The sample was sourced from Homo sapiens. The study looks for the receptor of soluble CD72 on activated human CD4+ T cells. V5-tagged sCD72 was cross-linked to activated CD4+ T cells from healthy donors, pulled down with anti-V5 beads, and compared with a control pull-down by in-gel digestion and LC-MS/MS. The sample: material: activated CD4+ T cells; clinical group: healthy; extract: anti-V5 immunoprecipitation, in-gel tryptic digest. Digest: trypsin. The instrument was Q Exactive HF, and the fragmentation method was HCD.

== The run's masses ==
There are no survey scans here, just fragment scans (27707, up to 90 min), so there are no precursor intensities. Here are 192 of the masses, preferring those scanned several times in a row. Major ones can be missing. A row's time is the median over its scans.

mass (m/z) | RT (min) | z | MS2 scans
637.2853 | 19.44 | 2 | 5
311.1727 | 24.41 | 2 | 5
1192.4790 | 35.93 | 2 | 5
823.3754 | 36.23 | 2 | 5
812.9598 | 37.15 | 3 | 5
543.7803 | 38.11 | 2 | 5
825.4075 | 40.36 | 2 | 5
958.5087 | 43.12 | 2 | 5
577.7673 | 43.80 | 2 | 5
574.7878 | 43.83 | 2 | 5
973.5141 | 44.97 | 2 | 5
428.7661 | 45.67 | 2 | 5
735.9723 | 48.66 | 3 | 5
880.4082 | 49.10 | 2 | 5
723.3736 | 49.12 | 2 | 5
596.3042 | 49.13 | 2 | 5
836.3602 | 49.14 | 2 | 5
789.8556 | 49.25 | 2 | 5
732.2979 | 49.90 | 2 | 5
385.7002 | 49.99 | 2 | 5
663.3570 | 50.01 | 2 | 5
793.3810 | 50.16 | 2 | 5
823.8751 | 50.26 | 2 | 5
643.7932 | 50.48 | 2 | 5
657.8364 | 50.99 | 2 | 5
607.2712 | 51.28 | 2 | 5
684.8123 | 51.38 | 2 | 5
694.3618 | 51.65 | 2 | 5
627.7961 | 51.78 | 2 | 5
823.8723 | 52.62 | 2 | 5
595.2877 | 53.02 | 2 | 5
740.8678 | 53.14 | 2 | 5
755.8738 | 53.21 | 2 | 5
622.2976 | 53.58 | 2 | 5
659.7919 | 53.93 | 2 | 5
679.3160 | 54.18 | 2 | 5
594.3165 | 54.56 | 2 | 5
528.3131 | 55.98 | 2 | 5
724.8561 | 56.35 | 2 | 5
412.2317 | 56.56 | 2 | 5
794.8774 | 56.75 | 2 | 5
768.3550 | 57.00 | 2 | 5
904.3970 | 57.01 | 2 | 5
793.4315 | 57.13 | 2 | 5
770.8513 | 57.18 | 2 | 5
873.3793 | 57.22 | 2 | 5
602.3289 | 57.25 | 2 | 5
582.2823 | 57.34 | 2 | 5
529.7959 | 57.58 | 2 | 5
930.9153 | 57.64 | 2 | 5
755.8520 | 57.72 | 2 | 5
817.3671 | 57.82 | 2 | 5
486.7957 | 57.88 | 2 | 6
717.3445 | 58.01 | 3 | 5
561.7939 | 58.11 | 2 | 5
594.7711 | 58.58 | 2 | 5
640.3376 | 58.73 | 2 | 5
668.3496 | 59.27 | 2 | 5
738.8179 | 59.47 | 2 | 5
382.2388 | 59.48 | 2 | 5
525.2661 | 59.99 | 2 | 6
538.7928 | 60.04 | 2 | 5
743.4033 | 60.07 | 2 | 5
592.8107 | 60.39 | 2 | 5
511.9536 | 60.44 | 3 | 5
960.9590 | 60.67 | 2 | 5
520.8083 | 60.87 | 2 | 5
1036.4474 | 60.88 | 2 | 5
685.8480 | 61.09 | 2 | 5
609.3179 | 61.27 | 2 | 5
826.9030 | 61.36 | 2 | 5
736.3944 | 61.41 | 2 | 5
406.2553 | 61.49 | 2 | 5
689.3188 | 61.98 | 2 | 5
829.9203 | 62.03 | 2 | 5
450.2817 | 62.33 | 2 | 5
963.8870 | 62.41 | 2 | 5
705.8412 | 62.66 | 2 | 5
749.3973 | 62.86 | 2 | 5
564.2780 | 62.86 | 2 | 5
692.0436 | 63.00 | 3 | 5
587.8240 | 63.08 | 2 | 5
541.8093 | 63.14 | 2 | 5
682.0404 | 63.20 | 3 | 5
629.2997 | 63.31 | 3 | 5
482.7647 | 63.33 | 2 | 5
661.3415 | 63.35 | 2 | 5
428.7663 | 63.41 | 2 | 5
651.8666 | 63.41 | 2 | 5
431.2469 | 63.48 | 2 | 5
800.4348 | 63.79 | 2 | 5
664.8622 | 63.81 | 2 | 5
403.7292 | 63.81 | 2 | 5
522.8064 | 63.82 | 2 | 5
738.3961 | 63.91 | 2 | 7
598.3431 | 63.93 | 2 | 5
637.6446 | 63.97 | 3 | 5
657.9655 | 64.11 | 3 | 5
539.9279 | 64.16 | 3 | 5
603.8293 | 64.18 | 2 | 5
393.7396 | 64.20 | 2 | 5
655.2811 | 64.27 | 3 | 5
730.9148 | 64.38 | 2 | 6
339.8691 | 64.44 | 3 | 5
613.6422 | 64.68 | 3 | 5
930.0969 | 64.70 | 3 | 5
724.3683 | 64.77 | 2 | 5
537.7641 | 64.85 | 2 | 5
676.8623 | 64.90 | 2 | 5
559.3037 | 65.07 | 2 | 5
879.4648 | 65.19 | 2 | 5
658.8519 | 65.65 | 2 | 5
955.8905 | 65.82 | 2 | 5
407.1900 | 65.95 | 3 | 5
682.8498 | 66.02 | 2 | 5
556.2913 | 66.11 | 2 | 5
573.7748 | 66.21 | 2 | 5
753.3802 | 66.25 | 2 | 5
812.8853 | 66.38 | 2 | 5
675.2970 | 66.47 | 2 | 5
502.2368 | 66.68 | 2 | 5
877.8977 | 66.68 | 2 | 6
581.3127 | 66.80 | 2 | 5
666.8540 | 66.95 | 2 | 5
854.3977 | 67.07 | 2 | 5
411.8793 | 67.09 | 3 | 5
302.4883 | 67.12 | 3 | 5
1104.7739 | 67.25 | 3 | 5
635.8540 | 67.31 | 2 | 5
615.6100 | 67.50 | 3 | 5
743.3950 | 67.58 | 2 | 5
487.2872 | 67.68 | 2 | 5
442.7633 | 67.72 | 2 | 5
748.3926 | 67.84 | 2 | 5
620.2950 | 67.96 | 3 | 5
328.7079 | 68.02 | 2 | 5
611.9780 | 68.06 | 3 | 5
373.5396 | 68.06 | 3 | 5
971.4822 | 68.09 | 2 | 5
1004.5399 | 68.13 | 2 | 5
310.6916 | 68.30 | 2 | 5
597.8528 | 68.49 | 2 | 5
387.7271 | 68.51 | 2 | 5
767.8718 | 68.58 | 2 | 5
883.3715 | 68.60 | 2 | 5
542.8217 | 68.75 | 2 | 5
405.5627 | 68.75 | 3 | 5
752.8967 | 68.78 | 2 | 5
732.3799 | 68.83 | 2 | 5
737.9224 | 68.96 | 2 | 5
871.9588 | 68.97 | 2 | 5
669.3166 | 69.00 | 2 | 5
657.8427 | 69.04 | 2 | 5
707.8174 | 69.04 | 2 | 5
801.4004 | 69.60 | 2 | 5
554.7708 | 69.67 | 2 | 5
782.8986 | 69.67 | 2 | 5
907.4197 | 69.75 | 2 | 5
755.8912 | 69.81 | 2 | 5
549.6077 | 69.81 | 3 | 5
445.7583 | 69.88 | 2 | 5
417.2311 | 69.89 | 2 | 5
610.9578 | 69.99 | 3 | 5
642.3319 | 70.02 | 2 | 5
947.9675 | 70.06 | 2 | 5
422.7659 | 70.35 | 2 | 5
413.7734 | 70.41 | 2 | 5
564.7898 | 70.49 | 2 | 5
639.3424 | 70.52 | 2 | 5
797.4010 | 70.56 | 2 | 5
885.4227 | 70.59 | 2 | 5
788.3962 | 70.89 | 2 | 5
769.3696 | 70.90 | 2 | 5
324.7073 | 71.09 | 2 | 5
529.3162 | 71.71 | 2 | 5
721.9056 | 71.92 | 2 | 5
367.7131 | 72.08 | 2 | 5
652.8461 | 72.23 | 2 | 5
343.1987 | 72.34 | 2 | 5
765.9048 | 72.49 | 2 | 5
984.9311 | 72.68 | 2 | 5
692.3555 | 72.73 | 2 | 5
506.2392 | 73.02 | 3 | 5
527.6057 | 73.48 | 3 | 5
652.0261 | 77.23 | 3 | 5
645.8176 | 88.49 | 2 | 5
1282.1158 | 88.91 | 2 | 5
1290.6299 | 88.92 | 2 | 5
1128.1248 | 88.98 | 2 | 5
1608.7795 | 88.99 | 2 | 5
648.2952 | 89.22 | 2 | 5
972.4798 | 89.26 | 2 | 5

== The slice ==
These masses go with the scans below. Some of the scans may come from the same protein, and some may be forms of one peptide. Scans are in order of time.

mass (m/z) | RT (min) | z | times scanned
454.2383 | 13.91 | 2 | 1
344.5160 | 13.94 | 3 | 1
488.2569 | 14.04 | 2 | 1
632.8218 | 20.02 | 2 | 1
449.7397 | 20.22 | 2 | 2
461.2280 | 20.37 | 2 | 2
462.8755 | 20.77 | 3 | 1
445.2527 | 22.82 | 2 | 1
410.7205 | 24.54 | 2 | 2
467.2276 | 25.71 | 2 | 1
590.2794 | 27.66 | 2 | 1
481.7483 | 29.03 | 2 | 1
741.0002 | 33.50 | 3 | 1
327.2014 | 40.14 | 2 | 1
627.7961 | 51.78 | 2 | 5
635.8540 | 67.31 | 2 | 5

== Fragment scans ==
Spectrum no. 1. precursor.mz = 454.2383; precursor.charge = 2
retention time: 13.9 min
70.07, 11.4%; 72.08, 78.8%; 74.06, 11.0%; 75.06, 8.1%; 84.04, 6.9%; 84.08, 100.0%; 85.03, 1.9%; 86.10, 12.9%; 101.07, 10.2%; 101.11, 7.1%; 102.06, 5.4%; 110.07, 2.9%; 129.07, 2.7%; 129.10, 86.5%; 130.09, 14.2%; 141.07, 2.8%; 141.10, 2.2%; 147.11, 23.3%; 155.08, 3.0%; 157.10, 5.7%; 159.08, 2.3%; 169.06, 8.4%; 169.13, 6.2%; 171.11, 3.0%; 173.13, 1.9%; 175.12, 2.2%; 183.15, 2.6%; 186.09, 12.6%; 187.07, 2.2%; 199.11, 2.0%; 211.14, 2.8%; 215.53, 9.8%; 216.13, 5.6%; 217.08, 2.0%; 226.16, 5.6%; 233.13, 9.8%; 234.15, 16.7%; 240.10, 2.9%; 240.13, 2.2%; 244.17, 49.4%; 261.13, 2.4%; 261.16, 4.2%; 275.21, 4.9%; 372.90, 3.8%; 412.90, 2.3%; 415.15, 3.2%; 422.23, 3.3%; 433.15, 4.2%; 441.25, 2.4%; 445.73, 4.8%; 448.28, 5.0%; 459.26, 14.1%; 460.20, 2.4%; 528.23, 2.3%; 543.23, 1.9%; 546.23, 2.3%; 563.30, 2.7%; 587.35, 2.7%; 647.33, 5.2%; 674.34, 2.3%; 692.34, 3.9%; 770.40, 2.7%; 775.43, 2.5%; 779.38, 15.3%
Peaks accounted for: y1 (147.11); y2 (234.15); y4 (448.28); y5 (563.30); y6 (692.34); y7 (779.38); b2 (216.13); b4 (460.20); b6 (674.34); y1-18 (129.10); y1-17 (130.09); b2-17 (199.11); a1 (101.11); precursor-17(2+) (445.73); Imm-T (74.06); Imm-E-18 (84.04); Imm-K-17 (84.08); Imm-L/I (86.10); Imm-E (102.06)
Peptide call: KSEDTISK
ID confidence: 99%

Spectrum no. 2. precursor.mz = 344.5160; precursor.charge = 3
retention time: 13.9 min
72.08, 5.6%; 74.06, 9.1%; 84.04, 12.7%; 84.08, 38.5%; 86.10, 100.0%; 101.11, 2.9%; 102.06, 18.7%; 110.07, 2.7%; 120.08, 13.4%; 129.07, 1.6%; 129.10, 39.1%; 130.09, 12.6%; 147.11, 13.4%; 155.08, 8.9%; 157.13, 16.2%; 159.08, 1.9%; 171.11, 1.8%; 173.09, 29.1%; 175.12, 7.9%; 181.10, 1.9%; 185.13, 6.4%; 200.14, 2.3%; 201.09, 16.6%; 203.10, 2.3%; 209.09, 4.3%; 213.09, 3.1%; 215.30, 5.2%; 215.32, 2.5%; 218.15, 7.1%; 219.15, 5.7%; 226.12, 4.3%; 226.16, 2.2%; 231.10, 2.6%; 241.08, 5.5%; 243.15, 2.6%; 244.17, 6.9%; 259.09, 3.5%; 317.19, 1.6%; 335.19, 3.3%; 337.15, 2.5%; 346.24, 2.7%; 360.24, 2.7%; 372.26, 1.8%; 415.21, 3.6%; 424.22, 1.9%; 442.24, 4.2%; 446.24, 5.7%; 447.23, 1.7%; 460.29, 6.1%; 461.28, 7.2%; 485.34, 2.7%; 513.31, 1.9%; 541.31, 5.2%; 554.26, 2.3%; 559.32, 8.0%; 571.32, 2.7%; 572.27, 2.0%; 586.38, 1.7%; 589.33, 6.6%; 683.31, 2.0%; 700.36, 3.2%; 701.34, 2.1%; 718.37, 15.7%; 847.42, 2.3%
Peaks accounted for: y1 (147.11); y1(2+) (74.06); y2 (218.15); y3 (346.24); y4 (460.29); y5 (589.33); y6 (718.37); y7 (847.42); y7(2+) (424.22); b2 (185.13); y1-18 (129.10); y1-17 (130.09); y2-18 (200.14); y5-18 (571.32); y6-18 (700.36); y6-17 (701.34); y7-18(2+) (415.21); a2 (157.13); internal-AE-28 (173.09); internal-AE (201.09); internal-EE-28 (231.10); internal-EE-18 (241.08); internal-NK (243.15); internal-EE (259.09); Imm-E-18 (84.04); Imm-K-17 (84.08); Imm-L/I (86.10); Imm-K (101.11); Imm-E (102.06)
Peptide call: LAEEENKAK
ID confidence: 99%

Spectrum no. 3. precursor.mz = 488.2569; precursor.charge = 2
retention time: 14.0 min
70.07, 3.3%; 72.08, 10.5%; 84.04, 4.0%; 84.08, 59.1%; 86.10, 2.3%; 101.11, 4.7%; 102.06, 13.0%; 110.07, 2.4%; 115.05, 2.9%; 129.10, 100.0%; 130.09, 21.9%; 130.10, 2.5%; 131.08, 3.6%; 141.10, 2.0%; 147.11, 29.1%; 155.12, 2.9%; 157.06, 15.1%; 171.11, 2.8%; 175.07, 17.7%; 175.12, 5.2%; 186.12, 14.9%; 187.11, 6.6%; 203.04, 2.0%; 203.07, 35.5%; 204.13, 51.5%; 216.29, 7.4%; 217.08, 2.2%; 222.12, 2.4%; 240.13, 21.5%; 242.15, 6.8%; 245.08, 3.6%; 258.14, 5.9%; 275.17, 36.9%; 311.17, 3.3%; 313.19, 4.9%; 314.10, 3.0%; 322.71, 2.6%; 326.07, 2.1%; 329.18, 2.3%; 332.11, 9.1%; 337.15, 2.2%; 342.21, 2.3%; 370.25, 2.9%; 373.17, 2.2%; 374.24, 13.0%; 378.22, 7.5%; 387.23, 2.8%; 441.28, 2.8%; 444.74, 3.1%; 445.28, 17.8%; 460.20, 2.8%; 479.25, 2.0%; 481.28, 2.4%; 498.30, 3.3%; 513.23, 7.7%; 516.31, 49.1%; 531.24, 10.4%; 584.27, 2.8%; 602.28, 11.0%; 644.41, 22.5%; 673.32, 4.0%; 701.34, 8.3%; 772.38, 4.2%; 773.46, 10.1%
Peaks accounted for: y1 (147.11); y2 (204.13); y3 (275.17); y4 (374.24); y5 (445.28); y6 (516.31); y7 (644.41); y7(2+) (322.71); y8 (773.46); y8(2+) (387.23); y9(2+) (444.74); b2 (203.07); b3 (332.11); b4 (460.20); b5 (531.24); b6 (602.28); b7 (701.34); b8 (772.38); y1-18 (129.10); y1-17 (130.09); y2-18 (186.12); y2-17 (187.11); y3-17 (258.14); y8-18(2+) (378.22); b3-18 (314.10); b5-18 (513.23); b6-18 (584.27); a2 (175.07); precursor-18(2+) (479.25); internal-AV (171.11); internal-DE-28 (217.08); internal-AAV (242.15); internal-DE (245.08); internal-EKA-18 (311.17); internal-AAVA (313.19); internal-EKA (329.18); internal-KAAV (370.25); internal-DEK (373.17); Imm-V (72.08); Imm-E-18 (84.04); Imm-K-17 (84.08); Imm-K (101.11); Imm-E (102.06)
Peptide call: SDEKAAVAGK
ID confidence: 99%

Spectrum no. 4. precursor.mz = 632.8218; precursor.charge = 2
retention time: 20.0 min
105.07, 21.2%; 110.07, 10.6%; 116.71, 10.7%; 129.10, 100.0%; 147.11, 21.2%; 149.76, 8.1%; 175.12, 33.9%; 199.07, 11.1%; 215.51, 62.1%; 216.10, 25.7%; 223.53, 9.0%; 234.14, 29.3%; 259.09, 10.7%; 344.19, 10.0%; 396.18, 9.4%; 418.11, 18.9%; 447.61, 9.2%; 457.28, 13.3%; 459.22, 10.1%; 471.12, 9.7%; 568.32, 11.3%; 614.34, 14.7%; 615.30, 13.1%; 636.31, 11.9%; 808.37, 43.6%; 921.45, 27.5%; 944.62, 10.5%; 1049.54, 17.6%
Peaks accounted for: y1 (147.11); y2 (234.14); y6 (636.31); y8 (808.37); y9 (921.45); y10 (1049.54); b2 (216.10); b3 (344.19); b4 (457.28); y1-18 (129.10); y8-17(2+) (396.18); b2-17 (199.07)
Peptide call: SQKLGDSESVSK
ID confidence: 99%

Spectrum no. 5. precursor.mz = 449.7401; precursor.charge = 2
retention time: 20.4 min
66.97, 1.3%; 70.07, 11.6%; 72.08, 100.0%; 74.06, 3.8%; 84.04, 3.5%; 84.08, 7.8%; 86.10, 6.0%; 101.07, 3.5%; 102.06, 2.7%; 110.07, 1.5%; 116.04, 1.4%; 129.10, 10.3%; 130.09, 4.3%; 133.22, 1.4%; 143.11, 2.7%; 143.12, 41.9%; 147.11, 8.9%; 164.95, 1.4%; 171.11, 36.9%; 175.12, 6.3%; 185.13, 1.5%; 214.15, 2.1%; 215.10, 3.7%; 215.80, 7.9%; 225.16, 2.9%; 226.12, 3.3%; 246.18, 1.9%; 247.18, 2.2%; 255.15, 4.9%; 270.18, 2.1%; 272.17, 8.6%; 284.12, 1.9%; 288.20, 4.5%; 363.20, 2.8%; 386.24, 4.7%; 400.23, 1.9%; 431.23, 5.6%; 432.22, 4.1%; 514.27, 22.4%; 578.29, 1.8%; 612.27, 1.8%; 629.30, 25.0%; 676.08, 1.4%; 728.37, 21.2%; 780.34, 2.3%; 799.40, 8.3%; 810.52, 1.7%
Peaks accounted for: y1 (175.12); y2 (272.17); y3 (400.23); y4 (514.27); y5 (629.30); y6 (728.37); y7 (799.40); b2 (171.11); b3 (270.18); y2-17 (255.15); y5-17 (612.27); a2 (143.12); internal-VD (215.10); internal-QP (226.12); Imm-P (70.07); Imm-V (72.08); Imm-Q-17 (84.04); Imm-Q (101.07)
Peptide call: VAVDNQPR
ID confidence: 99%

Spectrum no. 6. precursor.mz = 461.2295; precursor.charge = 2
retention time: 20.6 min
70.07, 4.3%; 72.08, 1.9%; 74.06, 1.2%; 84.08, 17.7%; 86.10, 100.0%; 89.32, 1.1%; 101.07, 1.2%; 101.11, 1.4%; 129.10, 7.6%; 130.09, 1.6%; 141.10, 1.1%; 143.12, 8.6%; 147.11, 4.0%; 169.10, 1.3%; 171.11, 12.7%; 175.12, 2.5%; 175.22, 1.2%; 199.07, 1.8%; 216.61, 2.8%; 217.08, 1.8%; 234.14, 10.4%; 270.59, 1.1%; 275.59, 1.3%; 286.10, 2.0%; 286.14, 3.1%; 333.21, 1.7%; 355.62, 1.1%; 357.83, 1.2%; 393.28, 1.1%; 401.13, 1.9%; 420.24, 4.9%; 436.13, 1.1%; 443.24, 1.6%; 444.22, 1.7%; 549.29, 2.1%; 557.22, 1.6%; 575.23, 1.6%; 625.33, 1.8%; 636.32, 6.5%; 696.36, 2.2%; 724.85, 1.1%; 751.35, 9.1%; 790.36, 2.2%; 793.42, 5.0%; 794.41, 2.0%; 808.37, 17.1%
Against scan 4, the neutral mass is about 343.18 Da lighter. Recurring here: scan 4's y1, y2, y6 and y8.
Peaks accounted for: y1 (147.11); y2 (234.14); y3 (333.21); y4 (420.24); y5 (549.29); y6 (636.32); y7 (751.35); y8 (808.37); b2 (171.11); b3 (286.14); y1-18 (129.10); y1-17 (130.09); y8-18 (790.36); a2 (143.12); internal-SE-18 (199.07); internal-SE (217.08); Imm-V (72.08); Imm-K-17 (84.08); Imm-L/I (86.10); Imm-K (101.11)
Peptide call: LGDSESVSK
ID confidence: 99%

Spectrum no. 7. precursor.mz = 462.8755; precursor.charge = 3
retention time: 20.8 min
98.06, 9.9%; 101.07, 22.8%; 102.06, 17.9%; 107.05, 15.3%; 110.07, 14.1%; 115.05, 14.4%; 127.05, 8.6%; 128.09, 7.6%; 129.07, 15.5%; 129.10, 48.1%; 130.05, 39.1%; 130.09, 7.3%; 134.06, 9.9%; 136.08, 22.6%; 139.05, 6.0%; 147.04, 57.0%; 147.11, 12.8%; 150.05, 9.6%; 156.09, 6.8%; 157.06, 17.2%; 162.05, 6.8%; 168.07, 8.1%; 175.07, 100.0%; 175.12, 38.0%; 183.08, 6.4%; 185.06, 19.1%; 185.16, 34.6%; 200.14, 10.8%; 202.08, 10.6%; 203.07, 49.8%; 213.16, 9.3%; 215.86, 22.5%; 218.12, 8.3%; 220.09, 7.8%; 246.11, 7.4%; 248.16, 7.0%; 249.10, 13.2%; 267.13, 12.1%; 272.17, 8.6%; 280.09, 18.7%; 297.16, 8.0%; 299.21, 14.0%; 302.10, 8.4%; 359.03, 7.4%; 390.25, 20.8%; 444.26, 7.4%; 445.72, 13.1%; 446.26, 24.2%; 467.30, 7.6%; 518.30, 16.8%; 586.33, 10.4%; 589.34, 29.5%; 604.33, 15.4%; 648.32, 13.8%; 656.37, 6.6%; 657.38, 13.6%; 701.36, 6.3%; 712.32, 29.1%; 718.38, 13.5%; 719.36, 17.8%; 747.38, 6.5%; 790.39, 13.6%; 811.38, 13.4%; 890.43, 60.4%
Peaks accounted for: no ion series assigned
Peptide call: none found

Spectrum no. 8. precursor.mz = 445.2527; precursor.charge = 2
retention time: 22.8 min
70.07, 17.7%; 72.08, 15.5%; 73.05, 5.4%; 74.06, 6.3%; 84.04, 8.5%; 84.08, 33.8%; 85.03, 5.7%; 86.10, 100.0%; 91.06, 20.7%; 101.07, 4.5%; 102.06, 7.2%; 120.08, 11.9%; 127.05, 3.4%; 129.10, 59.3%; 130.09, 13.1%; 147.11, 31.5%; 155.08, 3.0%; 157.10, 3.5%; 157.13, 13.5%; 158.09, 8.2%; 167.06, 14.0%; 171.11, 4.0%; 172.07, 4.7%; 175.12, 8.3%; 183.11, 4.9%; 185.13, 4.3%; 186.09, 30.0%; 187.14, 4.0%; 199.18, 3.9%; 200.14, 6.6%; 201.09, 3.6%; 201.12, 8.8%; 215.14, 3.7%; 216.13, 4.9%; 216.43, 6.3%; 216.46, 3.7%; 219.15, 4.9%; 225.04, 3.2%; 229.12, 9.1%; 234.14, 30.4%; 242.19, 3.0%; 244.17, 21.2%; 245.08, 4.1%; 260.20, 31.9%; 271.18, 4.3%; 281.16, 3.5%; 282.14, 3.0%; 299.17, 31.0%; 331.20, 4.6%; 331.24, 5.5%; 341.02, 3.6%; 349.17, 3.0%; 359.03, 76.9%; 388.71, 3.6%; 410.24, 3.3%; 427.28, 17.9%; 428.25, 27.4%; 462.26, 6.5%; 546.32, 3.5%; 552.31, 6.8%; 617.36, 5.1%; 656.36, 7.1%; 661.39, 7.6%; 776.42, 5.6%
Peaks accounted for: y1 (147.11); y2 (234.14); y3 (349.17); y4 (462.26); y6 (661.39); y6(2+) (331.20); y7 (776.42); y7(2+) (388.71); b2 (229.12); b4 (428.25); b6 (656.36); y1-18 (129.10); y1-17 (130.09); y2-18 (216.13); b3-18 (282.14); b4-18 (410.24); a2 (201.12); Imm-K-17 (84.08); Imm-L/I (86.10)
Peptide call: LDAKIDSK
ID confidence: 99%

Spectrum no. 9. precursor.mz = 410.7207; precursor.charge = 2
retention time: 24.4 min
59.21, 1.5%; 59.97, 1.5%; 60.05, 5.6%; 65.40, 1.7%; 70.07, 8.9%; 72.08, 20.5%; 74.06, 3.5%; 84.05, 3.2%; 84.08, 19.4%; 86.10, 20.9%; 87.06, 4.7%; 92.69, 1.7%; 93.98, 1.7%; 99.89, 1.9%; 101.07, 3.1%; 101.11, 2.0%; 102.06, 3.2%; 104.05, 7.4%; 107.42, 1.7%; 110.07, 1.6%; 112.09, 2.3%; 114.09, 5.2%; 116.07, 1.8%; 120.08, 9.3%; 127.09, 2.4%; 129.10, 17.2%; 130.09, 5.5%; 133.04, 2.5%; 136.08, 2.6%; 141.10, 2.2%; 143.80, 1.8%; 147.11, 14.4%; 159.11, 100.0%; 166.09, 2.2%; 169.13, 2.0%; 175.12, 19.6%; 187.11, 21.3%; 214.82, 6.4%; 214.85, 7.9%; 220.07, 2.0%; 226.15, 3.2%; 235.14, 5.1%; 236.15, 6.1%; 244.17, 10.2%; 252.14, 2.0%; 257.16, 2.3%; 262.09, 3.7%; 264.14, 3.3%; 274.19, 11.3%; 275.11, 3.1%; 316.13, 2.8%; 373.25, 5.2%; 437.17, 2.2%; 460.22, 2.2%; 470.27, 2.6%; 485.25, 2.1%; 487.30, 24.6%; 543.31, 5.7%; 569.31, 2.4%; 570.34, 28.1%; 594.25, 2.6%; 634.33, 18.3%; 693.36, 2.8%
Peaks accounted for: y1 (175.12); y2 (274.19); y3 (373.25); y4 (487.30); y5 (634.33); b2 (187.11); y2-17 (257.16); y4-17 (470.27); y5-64 (570.34); a1 (60.05); a2 (159.11); internal-M(ox)N (262.09); internal-VM(ox)NV (460.22); Imm-V (72.08); Imm-N (87.06); Imm-M (104.05); Imm-R-17 (112.09)
Peptide call: SVM(ox)NVVR
ID confidence: 99%

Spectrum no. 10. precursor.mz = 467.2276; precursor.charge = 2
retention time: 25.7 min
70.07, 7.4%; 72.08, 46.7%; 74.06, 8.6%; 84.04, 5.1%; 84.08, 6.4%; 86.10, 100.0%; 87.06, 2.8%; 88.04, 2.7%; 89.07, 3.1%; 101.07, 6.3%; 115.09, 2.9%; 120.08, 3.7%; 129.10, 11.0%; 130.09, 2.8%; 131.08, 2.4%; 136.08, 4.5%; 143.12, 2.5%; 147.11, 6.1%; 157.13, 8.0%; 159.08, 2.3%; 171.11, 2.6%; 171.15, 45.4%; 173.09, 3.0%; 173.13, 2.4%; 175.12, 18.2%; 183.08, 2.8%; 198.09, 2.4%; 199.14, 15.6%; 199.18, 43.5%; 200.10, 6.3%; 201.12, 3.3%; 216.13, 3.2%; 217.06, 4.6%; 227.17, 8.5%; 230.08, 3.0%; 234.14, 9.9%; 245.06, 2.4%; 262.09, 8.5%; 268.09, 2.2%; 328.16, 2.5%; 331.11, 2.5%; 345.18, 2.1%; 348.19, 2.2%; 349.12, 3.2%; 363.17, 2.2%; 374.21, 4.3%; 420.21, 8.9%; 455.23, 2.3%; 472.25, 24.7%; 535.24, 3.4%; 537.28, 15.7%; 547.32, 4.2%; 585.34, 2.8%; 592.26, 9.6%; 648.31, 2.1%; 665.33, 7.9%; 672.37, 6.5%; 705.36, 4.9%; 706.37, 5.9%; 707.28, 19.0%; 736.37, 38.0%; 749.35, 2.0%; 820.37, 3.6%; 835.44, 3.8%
Peaks accounted for: y1 (175.12); y4 (472.25); y5 (585.34); y6 (672.37); b2 (262.09); b3 (349.12); y4-17 (455.23); b2-64 (198.09); b2-17 (245.06); b3-18 (331.11); Imm-P (70.07); Imm-E-18 (84.04); Imm-L/I (86.10); Imm-N (87.06)
Peptide call: M(ox)NSLPAER
ID confidence: 99%
Probable second peptide in the scan: VVAQYAQR [z=2] - b2 (199.14); y3 (374.21); y4 (537.28); y5 (665.33); y6 (736.37); y7 (835.44)

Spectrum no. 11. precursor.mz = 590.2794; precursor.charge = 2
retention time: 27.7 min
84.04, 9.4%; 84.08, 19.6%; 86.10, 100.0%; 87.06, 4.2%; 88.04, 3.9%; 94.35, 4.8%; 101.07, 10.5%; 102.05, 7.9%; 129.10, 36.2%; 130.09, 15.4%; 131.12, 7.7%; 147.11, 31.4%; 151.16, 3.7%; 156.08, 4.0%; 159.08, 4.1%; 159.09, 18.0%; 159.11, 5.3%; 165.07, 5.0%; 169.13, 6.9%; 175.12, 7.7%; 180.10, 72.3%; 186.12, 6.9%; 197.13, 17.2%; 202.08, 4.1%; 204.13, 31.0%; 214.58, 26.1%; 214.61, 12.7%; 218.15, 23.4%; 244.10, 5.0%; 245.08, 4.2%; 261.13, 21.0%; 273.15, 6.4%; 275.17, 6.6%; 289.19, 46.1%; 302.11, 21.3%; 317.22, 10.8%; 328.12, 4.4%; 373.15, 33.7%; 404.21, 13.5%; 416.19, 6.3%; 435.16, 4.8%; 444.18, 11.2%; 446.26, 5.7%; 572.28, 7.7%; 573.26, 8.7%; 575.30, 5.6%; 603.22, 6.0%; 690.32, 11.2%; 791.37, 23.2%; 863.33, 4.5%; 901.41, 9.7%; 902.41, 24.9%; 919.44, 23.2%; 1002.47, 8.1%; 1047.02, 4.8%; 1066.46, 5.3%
Peaks accounted for: y1 (147.11); y2 (204.13); y3 (317.22); y4 (446.26); y5 (575.30); y6 (690.32); y7 (791.37); y8 (919.44); y9 (1066.46); b2 (261.13); b7 (863.33); y1-18 (129.10); y1-17 (130.09); y2-18 (186.12); y8-17 (902.41); y9-64 (1002.47); b2-64 (197.13); Imm-E-18 (84.04); Imm-K-17 (84.08); Imm-L/I (86.10); Imm-D (88.04); Imm-Q (101.07); Imm-E (102.05)
Peptide call: IM(ox)QTDEEIGK
ID confidence: 99%

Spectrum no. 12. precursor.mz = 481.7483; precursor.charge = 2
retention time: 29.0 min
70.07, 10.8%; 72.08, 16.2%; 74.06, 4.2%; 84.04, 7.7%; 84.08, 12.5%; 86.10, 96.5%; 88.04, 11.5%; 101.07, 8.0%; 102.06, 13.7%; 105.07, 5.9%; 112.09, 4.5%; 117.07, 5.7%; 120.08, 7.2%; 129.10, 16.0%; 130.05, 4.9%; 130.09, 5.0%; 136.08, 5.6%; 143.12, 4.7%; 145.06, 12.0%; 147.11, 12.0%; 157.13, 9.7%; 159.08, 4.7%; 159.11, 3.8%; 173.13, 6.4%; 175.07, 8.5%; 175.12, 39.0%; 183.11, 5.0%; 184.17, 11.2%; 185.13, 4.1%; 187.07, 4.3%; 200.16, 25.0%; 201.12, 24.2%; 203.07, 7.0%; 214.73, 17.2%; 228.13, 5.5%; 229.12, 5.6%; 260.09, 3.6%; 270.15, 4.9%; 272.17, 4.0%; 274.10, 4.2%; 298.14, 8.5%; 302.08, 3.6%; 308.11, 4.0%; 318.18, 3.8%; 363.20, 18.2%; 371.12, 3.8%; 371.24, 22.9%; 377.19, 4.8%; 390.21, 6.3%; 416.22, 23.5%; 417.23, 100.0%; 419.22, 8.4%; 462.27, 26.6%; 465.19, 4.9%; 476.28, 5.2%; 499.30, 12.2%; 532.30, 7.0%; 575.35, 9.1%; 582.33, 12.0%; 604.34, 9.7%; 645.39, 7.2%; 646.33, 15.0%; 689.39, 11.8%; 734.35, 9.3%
Peaks accounted for: y1 (175.12); y3 (363.20); y4 (462.27); y5 (575.35); y6 (689.39); b2 (145.06); b3 (274.10); b4-17 (371.12); a2 (117.07); Imm-V (72.08); Imm-T (74.06); Imm-E-18 (84.04); Imm-L/I (86.10); Imm-E (102.06); Imm-R-17 (112.09)
Peptide call: SGENLVTSR
ID confidence: 99%

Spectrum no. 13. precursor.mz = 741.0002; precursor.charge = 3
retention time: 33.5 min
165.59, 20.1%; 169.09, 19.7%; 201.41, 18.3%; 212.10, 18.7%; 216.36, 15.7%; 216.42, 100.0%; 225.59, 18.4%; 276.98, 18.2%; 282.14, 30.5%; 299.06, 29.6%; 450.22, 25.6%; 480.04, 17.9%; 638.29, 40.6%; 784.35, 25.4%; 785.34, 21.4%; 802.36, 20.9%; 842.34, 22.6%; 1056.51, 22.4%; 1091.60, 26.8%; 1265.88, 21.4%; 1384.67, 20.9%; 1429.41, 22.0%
Peaks accounted for: y4 (450.22); y6 (638.29); y7 (785.34); y8 (842.34); b7 (802.36); b2-18 (169.09); b7-18 (784.35); internal-PPS (282.14)
Peptide call: VSEEQTQPPSPAGAGM(ox)STAM(ox)GR
ID confidence: 60%

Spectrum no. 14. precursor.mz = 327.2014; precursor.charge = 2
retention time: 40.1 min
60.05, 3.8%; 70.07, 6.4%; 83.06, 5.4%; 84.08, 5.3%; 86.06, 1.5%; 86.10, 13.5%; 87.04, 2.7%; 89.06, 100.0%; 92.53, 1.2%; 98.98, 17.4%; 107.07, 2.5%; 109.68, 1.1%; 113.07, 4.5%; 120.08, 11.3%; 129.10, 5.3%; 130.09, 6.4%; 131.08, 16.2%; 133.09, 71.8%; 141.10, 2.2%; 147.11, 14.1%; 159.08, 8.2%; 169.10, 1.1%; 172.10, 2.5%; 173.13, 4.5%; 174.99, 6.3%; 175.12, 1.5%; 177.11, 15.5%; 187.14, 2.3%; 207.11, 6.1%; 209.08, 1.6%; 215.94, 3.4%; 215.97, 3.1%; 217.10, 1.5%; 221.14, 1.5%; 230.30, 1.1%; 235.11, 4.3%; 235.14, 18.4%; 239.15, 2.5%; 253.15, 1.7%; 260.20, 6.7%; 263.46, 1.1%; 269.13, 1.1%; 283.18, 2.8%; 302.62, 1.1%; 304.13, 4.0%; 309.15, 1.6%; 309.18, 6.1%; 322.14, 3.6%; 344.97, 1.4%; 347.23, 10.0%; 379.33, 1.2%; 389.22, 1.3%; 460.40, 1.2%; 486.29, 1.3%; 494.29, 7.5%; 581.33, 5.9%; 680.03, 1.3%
Peaks accounted for: no ion series assigned
Peptide call: unassigned

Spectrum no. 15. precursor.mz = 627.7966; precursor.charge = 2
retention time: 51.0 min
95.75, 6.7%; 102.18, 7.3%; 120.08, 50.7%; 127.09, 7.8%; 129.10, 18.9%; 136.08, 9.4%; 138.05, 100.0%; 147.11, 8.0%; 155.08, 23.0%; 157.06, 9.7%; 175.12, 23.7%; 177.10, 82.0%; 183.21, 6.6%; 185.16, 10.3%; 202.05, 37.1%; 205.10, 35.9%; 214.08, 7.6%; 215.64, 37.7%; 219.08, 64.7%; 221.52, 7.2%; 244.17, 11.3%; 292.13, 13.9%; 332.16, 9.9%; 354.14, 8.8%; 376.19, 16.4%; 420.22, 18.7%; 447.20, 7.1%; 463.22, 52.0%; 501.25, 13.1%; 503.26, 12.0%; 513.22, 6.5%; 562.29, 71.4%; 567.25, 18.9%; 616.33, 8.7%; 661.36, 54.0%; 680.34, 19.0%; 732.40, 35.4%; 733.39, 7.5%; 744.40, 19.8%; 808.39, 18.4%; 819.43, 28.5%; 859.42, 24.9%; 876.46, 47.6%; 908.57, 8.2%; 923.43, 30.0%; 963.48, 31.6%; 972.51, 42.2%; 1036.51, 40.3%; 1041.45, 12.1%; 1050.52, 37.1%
Peaks accounted for: y1 (175.12); y4 (420.22); y5 (567.25); y6 (680.34); y7 (808.39); y8 (923.43); y9 (1036.51); b2 (219.08); b3 (332.16); b4 (447.20); y5-64 (503.26); y7-64 (744.40); y8-64 (859.42); y9-64 (972.51); b2-64 (155.08)
Peptide call: AM(ox)LDQLM(ox)GTSR
ID confidence: 99%

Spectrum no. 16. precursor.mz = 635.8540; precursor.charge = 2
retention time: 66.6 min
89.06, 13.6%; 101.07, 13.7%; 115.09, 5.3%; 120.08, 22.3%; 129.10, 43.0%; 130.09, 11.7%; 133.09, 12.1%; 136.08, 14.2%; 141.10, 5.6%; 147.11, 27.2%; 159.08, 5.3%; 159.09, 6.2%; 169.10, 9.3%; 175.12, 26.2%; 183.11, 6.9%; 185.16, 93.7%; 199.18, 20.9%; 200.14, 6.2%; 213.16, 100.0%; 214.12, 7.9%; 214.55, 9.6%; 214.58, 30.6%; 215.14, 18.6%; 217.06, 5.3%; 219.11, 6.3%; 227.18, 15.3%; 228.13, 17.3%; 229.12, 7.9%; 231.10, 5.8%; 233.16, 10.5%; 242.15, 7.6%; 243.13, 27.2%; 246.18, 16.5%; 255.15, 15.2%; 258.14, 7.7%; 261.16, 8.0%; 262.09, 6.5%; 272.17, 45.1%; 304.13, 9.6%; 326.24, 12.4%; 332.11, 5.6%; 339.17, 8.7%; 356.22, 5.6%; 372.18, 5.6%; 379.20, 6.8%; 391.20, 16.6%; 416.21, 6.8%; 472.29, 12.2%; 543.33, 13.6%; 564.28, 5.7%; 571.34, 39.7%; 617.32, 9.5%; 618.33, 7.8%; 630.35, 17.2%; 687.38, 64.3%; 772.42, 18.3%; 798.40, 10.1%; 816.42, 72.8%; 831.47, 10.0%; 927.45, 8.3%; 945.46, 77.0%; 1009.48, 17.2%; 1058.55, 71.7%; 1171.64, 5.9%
Peaks accounted for: y1 (175.12); y2 (272.17); y4 (472.29); y5 (543.33); y6 (630.35); y7 (687.38); y8 (816.42); y9 (945.46); y10 (1058.55); y11 (1171.64); b2 (213.16); b3 (326.24); y2-17 (255.15); y8-18 (798.40); y9-18 (927.45); a2 (185.16); internal-SA (159.08); internal-LL-28 (199.18); internal-LE-28 (215.14); internal-LL (227.18); internal-LE (243.13); internal-LLE (356.22); internal-LEE (372.18)
Peptide call: VLLEEGSATVPR
ID confidence: 99%

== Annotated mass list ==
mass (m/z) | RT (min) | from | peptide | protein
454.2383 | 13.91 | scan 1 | KSEDTISK | IFI16
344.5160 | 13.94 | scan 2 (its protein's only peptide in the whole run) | LAEEENKAK | FKBP4 (rests on one peptide)
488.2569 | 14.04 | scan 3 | SDEKAAVAGK | RPL4
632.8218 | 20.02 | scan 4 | SQKLGDSESVSK | IQGAP2
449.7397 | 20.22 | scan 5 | VAVDNQPR | MX2
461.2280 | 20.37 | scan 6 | LGDSESVSK | IQGAP2
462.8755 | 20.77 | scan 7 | unlabelled | -
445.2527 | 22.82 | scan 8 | LDAKIDSK | EIF3E
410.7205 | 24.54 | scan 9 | SVM(ox)NVVR | MX2
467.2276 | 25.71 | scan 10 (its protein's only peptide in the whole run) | M(ox)NSLPAER | NMT1 (rests on one peptide)
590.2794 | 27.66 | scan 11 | IM(ox)QTDEEIGK | DRAP1
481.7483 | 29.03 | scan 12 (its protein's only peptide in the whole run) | SGENLVTSR | MAST3 (rests on one peptide)
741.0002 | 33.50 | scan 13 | VSEEQTQPPSPAGAGM(ox)STAM(ox)GR (uncertain) | IFI16, if the peptide is right
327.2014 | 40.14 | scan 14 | unlabelled | -
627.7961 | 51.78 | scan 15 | AM(ox)LDQLM(ox)GTSR | LUC7L2
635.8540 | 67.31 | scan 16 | VLLEEGSATVPR | MX2

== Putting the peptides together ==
- Scans 4 and 6: 2 peptides of Ras GTPase-activating-like protein IQGAP2 (IQGAP2, Q13576). These scans cover residues 503-514 of its 1575 residues.
- Scans 5, 9 and 16: 3 peptides of Interferon-induced GTP-binding protein Mx2 (MX2, P20592). These scans cover residues 232-239, 306-312 and 358-369 of its 715 residues.